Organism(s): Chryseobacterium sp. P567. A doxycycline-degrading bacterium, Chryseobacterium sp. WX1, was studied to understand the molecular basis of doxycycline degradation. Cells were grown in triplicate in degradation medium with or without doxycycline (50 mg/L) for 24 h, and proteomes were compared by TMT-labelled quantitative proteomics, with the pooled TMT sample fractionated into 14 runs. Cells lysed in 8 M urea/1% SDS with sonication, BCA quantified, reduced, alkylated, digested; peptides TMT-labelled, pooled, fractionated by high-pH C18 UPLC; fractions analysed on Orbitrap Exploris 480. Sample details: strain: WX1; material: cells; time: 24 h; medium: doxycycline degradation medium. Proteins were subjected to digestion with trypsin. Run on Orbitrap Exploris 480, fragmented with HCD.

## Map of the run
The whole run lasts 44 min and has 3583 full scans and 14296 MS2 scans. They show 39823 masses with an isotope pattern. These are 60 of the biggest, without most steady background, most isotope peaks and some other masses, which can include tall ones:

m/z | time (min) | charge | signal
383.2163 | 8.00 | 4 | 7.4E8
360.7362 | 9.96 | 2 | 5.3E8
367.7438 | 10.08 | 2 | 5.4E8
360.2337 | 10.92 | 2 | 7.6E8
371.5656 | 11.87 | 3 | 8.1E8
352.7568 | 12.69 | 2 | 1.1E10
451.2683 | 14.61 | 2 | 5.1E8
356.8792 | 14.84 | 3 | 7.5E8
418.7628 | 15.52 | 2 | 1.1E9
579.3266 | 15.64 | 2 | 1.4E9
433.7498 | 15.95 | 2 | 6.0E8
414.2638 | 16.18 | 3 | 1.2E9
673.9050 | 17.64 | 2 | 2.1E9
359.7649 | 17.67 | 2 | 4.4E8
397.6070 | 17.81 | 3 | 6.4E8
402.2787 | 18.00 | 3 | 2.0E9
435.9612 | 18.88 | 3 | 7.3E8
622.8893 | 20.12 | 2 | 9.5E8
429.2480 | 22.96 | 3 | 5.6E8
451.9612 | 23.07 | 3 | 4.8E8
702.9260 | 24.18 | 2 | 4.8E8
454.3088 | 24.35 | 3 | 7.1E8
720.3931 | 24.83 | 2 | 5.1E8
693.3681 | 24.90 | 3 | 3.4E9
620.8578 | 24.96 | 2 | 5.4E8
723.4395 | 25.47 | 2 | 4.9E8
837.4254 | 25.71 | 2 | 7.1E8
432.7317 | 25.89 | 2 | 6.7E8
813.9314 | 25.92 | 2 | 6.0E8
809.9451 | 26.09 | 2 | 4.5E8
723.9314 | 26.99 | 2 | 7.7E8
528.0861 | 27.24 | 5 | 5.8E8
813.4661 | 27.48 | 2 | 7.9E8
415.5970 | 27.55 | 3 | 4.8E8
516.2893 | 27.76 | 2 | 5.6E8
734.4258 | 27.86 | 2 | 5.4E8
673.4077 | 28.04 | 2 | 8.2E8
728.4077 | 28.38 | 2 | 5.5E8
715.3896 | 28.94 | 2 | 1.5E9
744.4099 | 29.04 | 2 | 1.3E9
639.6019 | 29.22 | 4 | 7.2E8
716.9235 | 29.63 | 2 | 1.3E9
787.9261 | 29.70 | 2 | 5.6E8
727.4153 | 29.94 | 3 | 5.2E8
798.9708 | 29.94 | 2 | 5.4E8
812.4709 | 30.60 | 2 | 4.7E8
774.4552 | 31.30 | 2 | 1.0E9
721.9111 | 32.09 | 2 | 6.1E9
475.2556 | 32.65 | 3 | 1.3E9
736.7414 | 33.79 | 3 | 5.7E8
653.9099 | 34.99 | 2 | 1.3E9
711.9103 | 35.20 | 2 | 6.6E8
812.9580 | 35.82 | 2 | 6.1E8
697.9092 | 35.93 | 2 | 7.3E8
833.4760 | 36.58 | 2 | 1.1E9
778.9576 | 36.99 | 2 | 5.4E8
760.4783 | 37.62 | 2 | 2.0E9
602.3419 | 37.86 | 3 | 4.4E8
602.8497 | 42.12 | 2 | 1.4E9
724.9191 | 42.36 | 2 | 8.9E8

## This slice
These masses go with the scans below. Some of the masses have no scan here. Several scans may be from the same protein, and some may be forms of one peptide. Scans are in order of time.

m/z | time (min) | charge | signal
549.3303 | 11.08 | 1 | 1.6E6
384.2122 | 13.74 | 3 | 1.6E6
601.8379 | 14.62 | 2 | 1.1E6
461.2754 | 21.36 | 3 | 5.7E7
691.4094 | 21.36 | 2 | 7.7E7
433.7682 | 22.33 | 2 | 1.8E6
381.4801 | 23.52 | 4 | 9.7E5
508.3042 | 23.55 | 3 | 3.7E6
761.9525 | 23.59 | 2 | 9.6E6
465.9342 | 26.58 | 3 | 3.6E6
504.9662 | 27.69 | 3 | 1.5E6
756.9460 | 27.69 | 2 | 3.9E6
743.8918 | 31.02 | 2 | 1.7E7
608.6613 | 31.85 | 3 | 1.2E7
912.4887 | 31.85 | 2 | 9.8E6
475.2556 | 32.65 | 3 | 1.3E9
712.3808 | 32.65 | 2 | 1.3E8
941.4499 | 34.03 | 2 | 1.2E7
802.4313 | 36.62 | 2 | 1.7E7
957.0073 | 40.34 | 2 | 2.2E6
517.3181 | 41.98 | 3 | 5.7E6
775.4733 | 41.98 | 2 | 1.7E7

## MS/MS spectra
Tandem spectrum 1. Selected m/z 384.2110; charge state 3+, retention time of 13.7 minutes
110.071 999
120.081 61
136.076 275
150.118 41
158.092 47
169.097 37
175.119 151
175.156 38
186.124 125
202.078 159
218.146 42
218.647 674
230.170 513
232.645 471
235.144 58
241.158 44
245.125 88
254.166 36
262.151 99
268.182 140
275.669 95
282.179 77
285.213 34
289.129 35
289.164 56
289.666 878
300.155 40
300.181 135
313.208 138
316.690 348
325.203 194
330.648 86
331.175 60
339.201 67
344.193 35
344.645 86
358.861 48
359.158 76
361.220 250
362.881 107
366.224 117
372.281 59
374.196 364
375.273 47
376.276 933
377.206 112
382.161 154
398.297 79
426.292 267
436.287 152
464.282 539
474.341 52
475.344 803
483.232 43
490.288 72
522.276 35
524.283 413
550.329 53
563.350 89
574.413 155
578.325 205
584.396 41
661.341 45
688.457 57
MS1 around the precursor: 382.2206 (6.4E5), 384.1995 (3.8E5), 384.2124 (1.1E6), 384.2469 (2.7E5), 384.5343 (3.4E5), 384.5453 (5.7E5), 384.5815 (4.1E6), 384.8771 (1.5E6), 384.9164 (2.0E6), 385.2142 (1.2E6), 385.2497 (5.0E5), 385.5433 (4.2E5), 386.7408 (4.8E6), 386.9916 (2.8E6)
Marked peaks: 175.119: y1+ +R | 262.151: y2+ +S | 361.220: y3+ +V | 524.283: y4+ +Y | 661.341: y5+ +H | 331.175: y5++ | 377.206: b1+ +[TMT6plex]-M[Oxidation] | 490.288: b2+ +I | 158.092: y1-NH3+ | 245.125: y2-NH3+ | 344.193: y3-NH3+ | 426.292: b2-CH4SO+ | 563.350: b3-CH4SO+ | 362.881: parent-CH4SO+++ | 110.071: Imm-H | 136.076: Imm-Y | 230.170: tag ion
Putative peptide: [TMT6plex]-M[Oxidation]IHYVSR
Match probability: 98%

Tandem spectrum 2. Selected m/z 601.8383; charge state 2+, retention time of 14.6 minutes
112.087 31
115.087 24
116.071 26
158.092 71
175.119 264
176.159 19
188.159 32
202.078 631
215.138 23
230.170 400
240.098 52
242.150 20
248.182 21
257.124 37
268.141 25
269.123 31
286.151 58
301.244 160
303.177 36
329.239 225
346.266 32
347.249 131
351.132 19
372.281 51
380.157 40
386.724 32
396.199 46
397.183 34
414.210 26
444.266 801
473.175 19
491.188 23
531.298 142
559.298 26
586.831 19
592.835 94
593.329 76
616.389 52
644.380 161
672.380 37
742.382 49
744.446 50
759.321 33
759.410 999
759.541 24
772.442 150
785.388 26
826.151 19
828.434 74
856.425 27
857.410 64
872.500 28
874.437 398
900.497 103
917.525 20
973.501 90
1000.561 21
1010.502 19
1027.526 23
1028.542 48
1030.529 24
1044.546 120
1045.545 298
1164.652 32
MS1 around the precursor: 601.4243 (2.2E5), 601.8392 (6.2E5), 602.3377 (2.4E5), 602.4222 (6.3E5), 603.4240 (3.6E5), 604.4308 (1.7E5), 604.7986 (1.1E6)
Marked peaks: 175.119: y1+ +R | 303.177: y2+ +Q | 559.298: y4+ +QQ | 672.380: y5+ +L | 759.410: y6+ +S | 874.437: y7+ +N[Deamidated] | 329.239: b1+ +[TMT6plex]-V | 444.266: b2+ +N[Deamidated] | 531.298: b3+ +S | 644.380: b4+ +L | 772.442: b5+ +Q | 900.497: b6+ +Q | 158.092: y1-NH3+ | 286.151: y2-NH3+ | 414.210: y3-NH3+ | 742.382: y6-NH3+ | 856.425: y7-H2O+ | 857.410: y7-NH3+ | 301.244: a1+ | 616.389: a4+ | 744.446: a5+ | 872.500: a6+ | 592.835: parent-H2O++ | 593.329: parent-NH3++ | 242.150: internal-LQ | 257.124: internal-QQ | 112.087: Imm-R-NH3 | 230.170: tag ion
Putative peptide: [TMT6plex]-VN[Deamidated]SLQQQR
Match probability: 99%

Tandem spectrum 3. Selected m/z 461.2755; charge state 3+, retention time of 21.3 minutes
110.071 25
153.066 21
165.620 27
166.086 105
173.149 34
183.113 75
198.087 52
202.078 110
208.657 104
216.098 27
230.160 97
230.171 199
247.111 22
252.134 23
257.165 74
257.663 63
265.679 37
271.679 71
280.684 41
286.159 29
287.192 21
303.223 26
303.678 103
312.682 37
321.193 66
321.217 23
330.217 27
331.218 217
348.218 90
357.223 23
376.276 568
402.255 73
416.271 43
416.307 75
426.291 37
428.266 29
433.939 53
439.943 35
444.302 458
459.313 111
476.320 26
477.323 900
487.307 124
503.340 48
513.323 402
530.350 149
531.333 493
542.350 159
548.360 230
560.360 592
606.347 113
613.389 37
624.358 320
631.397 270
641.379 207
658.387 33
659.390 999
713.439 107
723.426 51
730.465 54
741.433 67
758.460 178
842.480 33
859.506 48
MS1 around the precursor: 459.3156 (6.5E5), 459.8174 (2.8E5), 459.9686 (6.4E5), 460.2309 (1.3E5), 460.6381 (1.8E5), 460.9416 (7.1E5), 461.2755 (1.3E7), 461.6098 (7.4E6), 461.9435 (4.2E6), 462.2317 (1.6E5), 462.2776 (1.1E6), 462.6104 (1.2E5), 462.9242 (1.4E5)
Marked peaks: 376.276: y1+ +K[TMT6plex] | 477.323: y2+ +T | 624.358: y3+ +M[Oxidation] | 312.682: y3++ | 723.426: y4+ +V | 331.218: b1+ +[TMT6plex]-T | 444.302: b2+ +I | 531.333: b3+ +S | 659.390: b4+ +Q | 758.460: b5+ +V | 459.313: y2-H2O+ | 230.160: y2-H2O++ | 560.360: y3-CH4SO+ | 606.347: y3-H2O+ | 280.684: y3-CH4SO++ | 303.678: y3-H2O++ | 426.291: b2-H2O+ | 513.323: b3-H2O+ | 641.379: b4-H2O+ | 741.433: b5-NH3+ | 303.223: a1+ | 416.307: a2+ | 503.340: a3+ | 631.397: a4+ | 730.465: a5+ | 439.943: parent-CH4SO+++ | 198.087: internal-SQ-H2O | 216.098: internal-SQ | 247.111: internal-VM[Oxidation] | 230.171: tag ion
Putative peptide: [TMT6plex]-TISQVM[Oxidation]TK[TMT6plex]
Match probability: 99%

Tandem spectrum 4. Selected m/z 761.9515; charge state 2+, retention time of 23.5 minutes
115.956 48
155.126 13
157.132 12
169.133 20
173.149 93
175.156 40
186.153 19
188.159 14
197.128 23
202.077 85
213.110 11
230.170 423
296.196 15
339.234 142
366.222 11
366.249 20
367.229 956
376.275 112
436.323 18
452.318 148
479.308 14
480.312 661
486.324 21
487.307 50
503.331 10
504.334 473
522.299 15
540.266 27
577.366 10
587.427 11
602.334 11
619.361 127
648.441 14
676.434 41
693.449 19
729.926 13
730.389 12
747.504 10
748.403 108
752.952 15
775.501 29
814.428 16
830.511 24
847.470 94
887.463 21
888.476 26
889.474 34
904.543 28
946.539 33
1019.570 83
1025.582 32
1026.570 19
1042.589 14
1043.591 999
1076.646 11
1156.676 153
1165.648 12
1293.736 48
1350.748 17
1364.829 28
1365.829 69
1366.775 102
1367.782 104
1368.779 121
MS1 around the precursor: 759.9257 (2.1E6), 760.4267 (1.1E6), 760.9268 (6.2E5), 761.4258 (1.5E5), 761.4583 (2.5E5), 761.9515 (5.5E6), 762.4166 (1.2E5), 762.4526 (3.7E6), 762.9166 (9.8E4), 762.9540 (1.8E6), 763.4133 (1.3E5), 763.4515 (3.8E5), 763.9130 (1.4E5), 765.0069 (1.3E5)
Marked peaks: 376.275: y1+ +K[TMT6plex] | 504.334: y2+ +Q | 619.361: y3+ +N[Deamidated] | 748.403: y4+ +E | 847.470: y5+ +V | 946.539: y6+ +V | 1043.591: y7+ +P | 522.299: y7++ | 1156.676: y8+ +I | 367.229: b1+ +[TMT6plex]-H | 480.312: b2+ +I | 577.366: b3+ +P | 676.434: b4+ +V | 775.501: b5+ +V | 904.543: b6+ +E | 1019.570: b7+ +N[Deamidated] | 486.324: y2-H2O+ | 487.307: y2-NH3+ | 602.334: y3-NH3+ | 730.389: y4-H2O+ | 1025.582: y7-H2O+ | 1026.570: y7-NH3+ | 339.234: a1+ | 452.318: a2+ | 648.441: a4+ | 747.504: a5+ | 752.952: parent-H2O++ | 169.133: internal-PV-CO | 197.128: internal-PV | 296.196: internal-PVV | 540.266: internal-PVVEN[Deamidated] | 230.170: tag ion
Putative peptide: [TMT6plex]-HIPVVEN[Deamidated]QK[TMT6plex]
Match probability: 99%

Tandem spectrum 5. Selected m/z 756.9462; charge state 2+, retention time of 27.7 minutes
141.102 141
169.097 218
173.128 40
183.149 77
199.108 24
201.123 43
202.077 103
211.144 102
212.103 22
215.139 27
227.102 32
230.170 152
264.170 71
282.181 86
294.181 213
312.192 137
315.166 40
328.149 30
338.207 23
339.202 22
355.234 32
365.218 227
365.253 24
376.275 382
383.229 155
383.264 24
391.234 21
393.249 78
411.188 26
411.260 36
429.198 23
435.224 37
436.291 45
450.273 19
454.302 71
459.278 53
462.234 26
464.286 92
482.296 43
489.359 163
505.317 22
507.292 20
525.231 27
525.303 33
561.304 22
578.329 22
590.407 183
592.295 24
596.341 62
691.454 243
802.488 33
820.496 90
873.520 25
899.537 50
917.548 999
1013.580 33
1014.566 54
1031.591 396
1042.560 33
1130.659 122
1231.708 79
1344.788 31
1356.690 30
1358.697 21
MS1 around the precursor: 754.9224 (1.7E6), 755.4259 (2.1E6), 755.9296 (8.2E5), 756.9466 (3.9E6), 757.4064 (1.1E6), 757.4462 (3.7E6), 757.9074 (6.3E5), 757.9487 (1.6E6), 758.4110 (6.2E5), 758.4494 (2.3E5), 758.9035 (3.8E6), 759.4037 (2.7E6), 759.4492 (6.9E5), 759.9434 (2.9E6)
Marked peaks: 376.275: y1+ +K[TMT6plex] | 489.359: y2+ +I | 590.407: y3+ +T | 691.454: y4+ +T | 820.496: y5+ +E | 917.548: y6+ +P | 459.278: y6++ | 1031.591: y7+ +N | 1130.659: y8+ +V | 1231.708: y9+ +T | 1344.788: y10+ +L | 169.097: b2+ +AP | 282.181: b3+ +L | 383.229: b4+ +T | 482.296: b5+ +V | 596.341: b6+ +N | 802.488: y5-H2O+ | 899.537: y6-H2O+ | 450.273: y6-H2O++ | 1013.580: y7-H2O+ | 1014.566: y7-NH3+ | 507.292: y7-H2O++ | 264.170: b3-H2O+ | 365.218: b4-H2O+ | 464.286: b5-H2O+ | 578.329: b6-H2O+ | 141.102: a2+ | 355.234: a4+ | 454.302: a5+ | 173.128: internal-TV-CO | 183.149: internal-PL-CO | 199.108: internal-PE-CO | 201.123: internal-TV | 211.144: internal-PL | 212.103: internal-NP | 215.139: internal-LT | 227.102: internal-PE | 294.181: internal-PLT-H2O | 312.192: internal-PLT | 315.166: internal-TVN | 328.149: internal-PET | 411.260: internal-PLTV | 429.198: internal-PETT | 525.303: internal-PLTVN | 230.170: tag ion
Putative peptide: APLTVNPETTIK[TMT6plex]
Match probability: 99%

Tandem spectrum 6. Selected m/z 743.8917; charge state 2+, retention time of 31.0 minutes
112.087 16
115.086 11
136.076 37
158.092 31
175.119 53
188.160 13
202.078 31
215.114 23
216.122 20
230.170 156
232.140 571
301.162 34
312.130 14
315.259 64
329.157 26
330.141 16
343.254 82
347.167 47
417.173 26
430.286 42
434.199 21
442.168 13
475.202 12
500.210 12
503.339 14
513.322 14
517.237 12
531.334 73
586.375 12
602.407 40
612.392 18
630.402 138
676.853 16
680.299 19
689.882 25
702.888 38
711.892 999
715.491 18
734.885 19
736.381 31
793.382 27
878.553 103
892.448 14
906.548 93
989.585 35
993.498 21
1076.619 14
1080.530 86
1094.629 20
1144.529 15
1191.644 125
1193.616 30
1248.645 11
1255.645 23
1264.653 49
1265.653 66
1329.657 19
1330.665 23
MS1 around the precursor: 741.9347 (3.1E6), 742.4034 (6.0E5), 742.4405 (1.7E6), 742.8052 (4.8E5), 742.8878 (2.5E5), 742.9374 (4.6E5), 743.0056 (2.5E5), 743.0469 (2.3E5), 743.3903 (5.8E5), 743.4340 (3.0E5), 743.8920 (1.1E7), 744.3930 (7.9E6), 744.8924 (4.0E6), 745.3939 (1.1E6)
Marked peaks: 175.119: y1+ +R | 232.140: y2+ +G | 347.167: y3+ +N[Deamidated] | 434.199: y4+ +S | 1144.529: y10+ | 343.254: b1+ +[TMT6plex]-L | 430.286: b2+ +S | 531.334: b3+ +T | 630.402: b4+ +V | 906.548: b6+ +LY | 1255.645: b9+ +M[Oxidation]SN[Deamidated] | 158.092: y1-NH3+ | 215.114: y2-NH3+ | 329.157: y3-H2O+ | 330.141: y3-NH3+ | 417.173: y4-NH3+ | 517.237: y5-CH4SO+ | 680.299: y6-CH4SO+ | 793.382: y7-CH4SO+ | 892.448: y8-CH4SO+ | 993.498: y9-CH4SO+ | 1080.530: y10-CH4SO+ | 513.322: b3-H2O+ | 612.392: b4-H2O+ | 989.585: b7-CH4SO+ | 1076.619: b8-CH4SO+ | 1191.644: b9-CH4SO+ | 315.259: a1+ | 503.339: a3+ | 602.407: a4+ | 878.553: a6+ | 711.892: parent-CH4SO++ | 734.885: parent-H2O++ | 112.087: Imm-R-NH3 | 136.076: Imm-Y | 230.170: tag ion
Putative peptide: [TMT6plex]-LSTVLYM[Oxidation]SN[Deamidated]GR
Match probability: 99%

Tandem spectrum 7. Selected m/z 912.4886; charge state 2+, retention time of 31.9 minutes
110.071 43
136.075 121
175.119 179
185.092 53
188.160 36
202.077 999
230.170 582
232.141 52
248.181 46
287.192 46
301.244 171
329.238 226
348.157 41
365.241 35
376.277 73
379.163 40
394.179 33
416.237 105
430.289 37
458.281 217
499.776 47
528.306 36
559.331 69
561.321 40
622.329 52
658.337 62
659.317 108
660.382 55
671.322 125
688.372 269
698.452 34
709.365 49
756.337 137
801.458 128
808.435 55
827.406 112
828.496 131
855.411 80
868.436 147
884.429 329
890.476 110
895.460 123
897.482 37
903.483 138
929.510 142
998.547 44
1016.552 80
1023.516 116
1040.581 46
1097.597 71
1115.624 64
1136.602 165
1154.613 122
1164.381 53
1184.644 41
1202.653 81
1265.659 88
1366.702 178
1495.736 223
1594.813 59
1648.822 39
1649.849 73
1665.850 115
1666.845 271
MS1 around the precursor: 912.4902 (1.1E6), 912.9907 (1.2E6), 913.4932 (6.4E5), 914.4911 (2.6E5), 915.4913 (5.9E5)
Marked peaks: 175.119: y1+ +R | 232.141: y2+ +G | 622.329: y5+ +YQV | 709.365: y6+ +S | 808.435: y7+ +V | 895.460: y8+ +S | 1023.516: y9+ +Q | 1136.602: y10+ +L | 1265.659: y11+ +E | 1366.702: y12+ +T | 1495.736: y13+ +E | 329.238: b1+ +[TMT6plex]-V | 458.281: b2+ +E | 559.331: b3+ +T | 688.372: b4+ +E | 801.458: b5+ +L | 929.510: b6+ +Q | 1016.552: b7+ +S | 1115.624: b8+ +V | 1202.653: b9+ +S | 1649.849: b13+ | 998.547: b7-H2O+ | 1097.597: b8-H2O+ | 1184.644: b9-H2O+ | 301.244: a1+ | 430.289: a2+ | 660.382: a4+ | 903.483: parent-H2O++ | 379.163: internal-SYQ | 136.075: Imm-Y | 230.170: tag ion
Putative peptide: [TMT6plex]-VETELQSVSYQVGR
Match probability: 99%

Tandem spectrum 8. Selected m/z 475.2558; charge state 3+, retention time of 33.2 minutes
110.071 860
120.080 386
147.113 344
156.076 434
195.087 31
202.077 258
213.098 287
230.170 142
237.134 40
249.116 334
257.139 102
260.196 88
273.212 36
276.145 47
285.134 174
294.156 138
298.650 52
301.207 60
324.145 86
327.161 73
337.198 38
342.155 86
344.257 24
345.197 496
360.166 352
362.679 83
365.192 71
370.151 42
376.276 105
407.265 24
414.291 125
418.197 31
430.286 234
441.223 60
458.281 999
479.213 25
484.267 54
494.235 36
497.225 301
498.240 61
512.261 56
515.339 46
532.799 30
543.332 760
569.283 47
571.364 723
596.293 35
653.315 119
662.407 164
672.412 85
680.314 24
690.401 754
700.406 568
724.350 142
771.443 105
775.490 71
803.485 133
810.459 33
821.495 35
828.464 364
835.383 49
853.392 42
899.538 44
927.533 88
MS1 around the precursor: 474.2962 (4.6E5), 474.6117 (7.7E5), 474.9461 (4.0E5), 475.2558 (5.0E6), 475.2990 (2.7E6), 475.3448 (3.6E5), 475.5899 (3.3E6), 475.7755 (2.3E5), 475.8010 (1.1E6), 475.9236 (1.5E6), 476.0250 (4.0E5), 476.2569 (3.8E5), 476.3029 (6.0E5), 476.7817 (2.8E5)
Marked peaks: 156.076: y1+ +H | 213.098: y2+ +G | 360.166: y3+ +F | 497.225: y4+ +H | 249.116: y4++ | 596.293: y5+ +V | 298.650: y5++ | 653.315: y6+ +G | 327.161: y6++ | 724.350: y7+ +A | 362.679: y7++ | 853.392: y8+ +E | 285.134: y8+++ | 345.197: b1+ +[TMT6plex]-D | 458.281: b2+ +L | 571.364: b3+ +L | 700.406: b4+ +E | 771.443: b5+ +A | 828.464: b6+ +G | 927.533: b7+ +V | 532.799: b8++ +H | 195.087: y2-H2O+ | 342.155: y3-H2O+ | 479.213: y4-H2O+ | 835.383: y8-H2O+ | 418.197: y8-H2O++ | 810.459: b6-H2O+ | 430.286: a2+ | 672.412: a4+ | 899.538: a7+ | 237.134: internal-VH | 294.156: internal-GVH | 365.192: internal-AGVH | 441.223: internal-GVHF | 110.071: Imm-H | 120.080: Imm-F | 230.170: tag ion
Putative peptide: [TMT6plex]-DLLEAGVHFGH
Match probability: 99%

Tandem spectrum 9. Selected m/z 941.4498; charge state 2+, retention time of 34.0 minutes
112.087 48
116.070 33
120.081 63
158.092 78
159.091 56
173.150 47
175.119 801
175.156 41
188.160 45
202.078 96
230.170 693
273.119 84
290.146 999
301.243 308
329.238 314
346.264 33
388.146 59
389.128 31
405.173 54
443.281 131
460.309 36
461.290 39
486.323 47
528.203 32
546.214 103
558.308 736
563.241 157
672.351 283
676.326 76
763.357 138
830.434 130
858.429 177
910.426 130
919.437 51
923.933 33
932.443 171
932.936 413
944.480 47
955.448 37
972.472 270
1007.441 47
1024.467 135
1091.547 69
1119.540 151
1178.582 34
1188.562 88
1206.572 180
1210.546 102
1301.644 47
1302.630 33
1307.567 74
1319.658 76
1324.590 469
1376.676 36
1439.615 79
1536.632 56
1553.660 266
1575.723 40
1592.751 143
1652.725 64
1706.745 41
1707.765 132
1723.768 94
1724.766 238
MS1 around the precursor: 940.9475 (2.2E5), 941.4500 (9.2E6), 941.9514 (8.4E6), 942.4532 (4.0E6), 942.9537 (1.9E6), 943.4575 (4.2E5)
Marked peaks: 175.119: y1+ +R | 290.146: y2+ +D | 405.173: y3+ +D | 563.241: y5+ +GT | 676.326: y6+ +I | 763.357: y7+ +S | 910.426: y8+ +F | 1024.467: y9+ +N | 1210.546: y10+ +W | 1324.590: y11+ +N | 1439.615: y12+ +D | 1553.660: y13+ +N | 329.238: b1+ +[TMT6plex]-V | 443.281: b2+ +N | 558.308: b3+ +D | 672.351: b4+ +N | 858.429: b5+ +W | 972.472: b6+ +N | 1119.540: b7+ +F | 1206.572: b8+ +S | 1319.658: b9+ +I | 1376.676: b10+ +G | 1592.751: b12+ +TD | 1707.765: b13+ +D | 158.092: y1-NH3+ | 273.119: y2-NH3+ | 388.146: y3-NH3+ | 546.214: y5-NH3+ | 1007.441: y9-NH3+ | 1307.567: y11-NH3+ | 1536.632: y13-NH3+ | 955.448: b6-NH3+ | 1188.562: b8-H2O+ | 1301.644: b9-H2O+ | 1302.630: b9-NH3+ | 1575.723: b12-NH3+ | 301.243: a1+ | 830.434: a5+ | 944.480: a6+ | 1091.547: a7+ | 1178.582: a8+ | 932.443: parent-H2O++ | 932.936: parent-NH3++ | 389.128: internal-GTDD | 112.087: Imm-R-NH3 | 120.081: Imm-F | 159.091: Imm-W | 230.170: tag ion
Putative peptide: [TMT6plex]-VNDNWNFSIGTDDR
Match probability: 99%

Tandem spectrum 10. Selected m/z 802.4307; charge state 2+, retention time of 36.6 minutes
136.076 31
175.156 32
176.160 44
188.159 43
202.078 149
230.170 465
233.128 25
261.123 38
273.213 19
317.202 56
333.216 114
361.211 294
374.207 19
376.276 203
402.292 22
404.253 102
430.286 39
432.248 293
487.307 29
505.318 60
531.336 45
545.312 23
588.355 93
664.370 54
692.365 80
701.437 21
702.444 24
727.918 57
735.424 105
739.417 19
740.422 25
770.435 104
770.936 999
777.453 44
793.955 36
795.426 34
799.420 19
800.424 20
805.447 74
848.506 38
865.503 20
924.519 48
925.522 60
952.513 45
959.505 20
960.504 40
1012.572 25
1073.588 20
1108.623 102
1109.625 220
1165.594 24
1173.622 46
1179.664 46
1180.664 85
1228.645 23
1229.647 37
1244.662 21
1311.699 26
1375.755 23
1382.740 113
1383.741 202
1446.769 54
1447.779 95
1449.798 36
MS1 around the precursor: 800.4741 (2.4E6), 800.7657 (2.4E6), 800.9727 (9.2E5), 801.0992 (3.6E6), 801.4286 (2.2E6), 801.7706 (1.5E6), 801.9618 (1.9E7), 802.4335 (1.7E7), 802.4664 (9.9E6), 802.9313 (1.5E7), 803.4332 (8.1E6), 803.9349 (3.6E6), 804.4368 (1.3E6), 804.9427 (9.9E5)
Marked peaks: 376.276: y1+ +K[TMT6plex] | 505.318: y2+ +E | 799.420: y4+ +FM[Oxidation] | 361.211: b1+ +[TMT6plex]-M | 432.248: b2+ +A | 692.365: b4+ +PY | 805.447: b5+ +I | 952.513: b6+ +F | 487.307: y2-H2O+ | 588.355: y3-CH4SO+ | 735.424: y4-CH4SO+ | 848.506: y5-CH4SO+ | 1108.623: y7-CH4SO+ | 1179.664: y8-CH4SO+ | 333.216: a1+ | 404.253: a2+ | 664.370: a4+ | 777.453: a5+ | 924.519: a6+ | 770.435: parent-CH4SO++ | 374.207: internal-PYI | 136.076: Imm-Y | 230.170: tag ion | 800.424: y4+ isotope
Putative peptide: [TMT6plex]-MAPYIFM[Oxidation]EK[TMT6plex]
Match probability: 90%

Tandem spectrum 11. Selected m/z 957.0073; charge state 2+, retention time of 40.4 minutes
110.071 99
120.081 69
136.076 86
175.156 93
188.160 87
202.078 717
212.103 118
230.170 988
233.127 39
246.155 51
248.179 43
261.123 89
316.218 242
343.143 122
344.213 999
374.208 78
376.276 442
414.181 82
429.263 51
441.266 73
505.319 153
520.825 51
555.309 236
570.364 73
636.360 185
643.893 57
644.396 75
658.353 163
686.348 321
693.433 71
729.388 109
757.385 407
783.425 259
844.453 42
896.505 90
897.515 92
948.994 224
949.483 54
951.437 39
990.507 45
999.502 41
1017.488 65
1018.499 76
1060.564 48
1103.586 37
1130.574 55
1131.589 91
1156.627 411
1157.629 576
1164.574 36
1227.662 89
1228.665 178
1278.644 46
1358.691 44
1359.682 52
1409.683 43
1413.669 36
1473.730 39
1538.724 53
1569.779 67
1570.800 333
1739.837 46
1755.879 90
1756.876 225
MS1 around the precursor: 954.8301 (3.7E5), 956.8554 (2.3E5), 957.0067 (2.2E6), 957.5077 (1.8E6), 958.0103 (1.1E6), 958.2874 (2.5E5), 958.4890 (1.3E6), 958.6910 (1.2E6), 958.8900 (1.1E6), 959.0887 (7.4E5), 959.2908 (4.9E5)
Marked peaks: 376.276: y1+ +K[TMT6plex] | 505.319: y2+ +E | 636.360: y3+ +M | 783.425: y4+ +F | 896.505: y5+ +I | 1156.627: y7+ +PY | 1227.662: y8+ +A | 1358.691: y9+ +M | 1569.779: y11+ +PN | 344.213: b1+ +[TMT6plex]-N | 441.266: b2+ +P | 555.309: b3+ +N | 686.348: b4+ +M | 757.385: b5+ +A | 1017.488: b7+ +PY | 1130.574: b8+ +I | 999.502: b7-H2O+ | 316.218: a1+ | 658.353: a4+ | 729.388: a5+ | 212.103: internal-PN | 233.127: internal-PY-CO | 261.123: internal-PY | 343.143: internal-PNM | 374.208: internal-PYI | 414.181: internal-PNMA | 120.081: Imm-F | 136.076: Imm-Y | 230.170: tag ion | 897.515: y5+ isotope | 1018.499: b7+ isotope | 1157.629: y7+ isotope
Putative peptide: [TMT6plex]-NPNMAPYIFMEK[TMT6plex]
Match probability: 99%

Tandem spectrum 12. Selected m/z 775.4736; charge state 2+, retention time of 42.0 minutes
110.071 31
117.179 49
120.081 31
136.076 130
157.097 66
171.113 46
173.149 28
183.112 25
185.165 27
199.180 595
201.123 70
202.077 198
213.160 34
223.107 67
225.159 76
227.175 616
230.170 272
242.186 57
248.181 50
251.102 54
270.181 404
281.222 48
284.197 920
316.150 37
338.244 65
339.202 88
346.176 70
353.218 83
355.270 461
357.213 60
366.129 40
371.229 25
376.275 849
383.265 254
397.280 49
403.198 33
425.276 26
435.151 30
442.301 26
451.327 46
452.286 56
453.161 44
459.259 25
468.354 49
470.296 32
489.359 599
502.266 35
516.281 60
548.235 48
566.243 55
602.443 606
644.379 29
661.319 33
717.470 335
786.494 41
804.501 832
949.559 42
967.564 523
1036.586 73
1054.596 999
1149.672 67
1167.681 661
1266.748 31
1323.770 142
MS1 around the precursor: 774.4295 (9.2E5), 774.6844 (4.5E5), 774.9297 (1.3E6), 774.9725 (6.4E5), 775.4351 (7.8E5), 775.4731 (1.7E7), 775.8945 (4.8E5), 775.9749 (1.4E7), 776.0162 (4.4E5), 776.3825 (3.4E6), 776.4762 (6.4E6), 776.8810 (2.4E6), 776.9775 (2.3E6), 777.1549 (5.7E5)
Marked peaks: 376.275: y1+ +K[TMT6plex] | 489.359: y2+ +L | 602.443: y3+ +L | 717.470: y4+ +D | 804.501: y5+ +S | 967.564: y6+ +Y | 1054.596: y7+ +S | 1167.681: y8+ +L | 1266.748: y9+ +V | 1323.770: y10+ +G | 227.175: b2+ +LL | 284.197: b3+ +G | 383.265: b4+ +V | 786.494: y5-H2O+ | 949.559: y6-H2O+ | 1036.586: y7-H2O+ | 1149.672: y8-H2O+ | 199.180: a2+ | 355.270: a4+ | 157.097: internal-GV | 171.113: internal-LG | 183.112: internal-LS-H2O | 185.165: internal-VL-CO | 201.123: internal-LS | 213.160: internal-VL | 223.107: internal-SY-CO | 251.102: internal-SY | 270.181: internal-LGV | 316.150: internal-SDL | 357.213: internal-GVLS | 366.129: internal-YSD | 453.161: internal-SYSD | 136.076: Imm-Y | 230.170: tag ion
Putative peptide: LLGVLSYSDLLK[TMT6plex]
Match probability: 99%

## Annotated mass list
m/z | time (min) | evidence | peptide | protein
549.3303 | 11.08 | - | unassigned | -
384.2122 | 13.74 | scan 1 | [TMT6plex]-M[Oxidation]IHYVSR | ligA
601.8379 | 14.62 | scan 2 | [TMT6plex]-VN[Deamidated]SLQQQR | ligA
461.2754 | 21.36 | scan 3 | [TMT6plex]-TISQVM[Oxidation]TK[TMT6plex] | CBS domain-containing protein (A0A411DHM5)
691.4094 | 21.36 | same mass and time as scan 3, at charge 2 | [TMT6plex]-TISQVM[Oxidation]TK[TMT6plex] | CBS domain-containing protein (A0A411DHM5)
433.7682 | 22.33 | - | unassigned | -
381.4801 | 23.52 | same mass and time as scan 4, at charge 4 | [TMT6plex]-HIPVVEN[Deamidated]QK[TMT6plex] | CBS domain-containing protein (A0A411DHM5)
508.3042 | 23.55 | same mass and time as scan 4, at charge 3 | [TMT6plex]-HIPVVEN[Deamidated]QK[TMT6plex] | CBS domain-containing protein (A0A411DHM5)
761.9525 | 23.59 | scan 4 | [TMT6plex]-HIPVVEN[Deamidated]QK[TMT6plex] | CBS domain-containing protein (A0A411DHM5)
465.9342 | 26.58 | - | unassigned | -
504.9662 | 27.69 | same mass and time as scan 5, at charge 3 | APLTVNPETTIK[TMT6plex] | CBS domain-containing protein (A0A411DHM5)
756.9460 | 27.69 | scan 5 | APLTVNPETTIK[TMT6plex] | CBS domain-containing protein (A0A411DHM5)
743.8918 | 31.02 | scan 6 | [TMT6plex]-LSTVLYM[Oxidation]SN[Deamidated]GR | TonB-dependent receptor (A0AAD0YY40)
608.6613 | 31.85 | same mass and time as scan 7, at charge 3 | [TMT6plex]-VETELQSVSYQVGR | ligA
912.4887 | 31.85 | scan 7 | [TMT6plex]-VETELQSVSYQVGR | ligA
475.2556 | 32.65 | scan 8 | [TMT6plex]-DLLEAGVHFGH | rpsB
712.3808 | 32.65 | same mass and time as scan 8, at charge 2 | [TMT6plex]-DLLEAGVHFGH | rpsB
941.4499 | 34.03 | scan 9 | [TMT6plex]-VNDNWNFSIGTDDR | a variant or close relative of TonB-dependent receptor (A0AAD0YY40)
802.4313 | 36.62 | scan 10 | [TMT6plex]-MAPYIFM[Oxidation]EK[TMT6plex] | rpsB
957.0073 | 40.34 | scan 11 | [TMT6plex]-NPNMAPYIFMEK[TMT6plex] | rpsB
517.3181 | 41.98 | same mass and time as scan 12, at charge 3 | LLGVLSYSDLLK[TMT6plex] | CBS domain-containing protein (A0A411DHM5)
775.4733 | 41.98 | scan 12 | LLGVLSYSDLLK[TMT6plex] | CBS domain-containing protein (A0A411DHM5)

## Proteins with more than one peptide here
- Scans 1, 2 and 7: 3 peptides of DNA ligase (ligA, A0A411DR48, Chryseobacterium indologenes). These scans cover residues 287-294, 316-329 and 436-442 of its 668 residues.
- Scans 3, 4, 5 and 12: 4 peptides of CBS domain-containing protein (EU348_01205, A0A411DHM5, Chryseobacterium indologenes). These scans cover residues 38-58 and 84-103 of its 142 residues.
- Scans 6 and 9: 2 peptides of TonB-dependent receptor (EG352_16380, A0AAD0YY40, Chryseobacterium indologenes) or of its close relatives.
- Scans 8, 10 and 11: 3 peptides of Small ribosomal subunit protein uS2 (rpsB, A0A411DHX8, Chryseobacterium indologenes). These scans cover residues 8-18 and 24-35 of its 253 residues.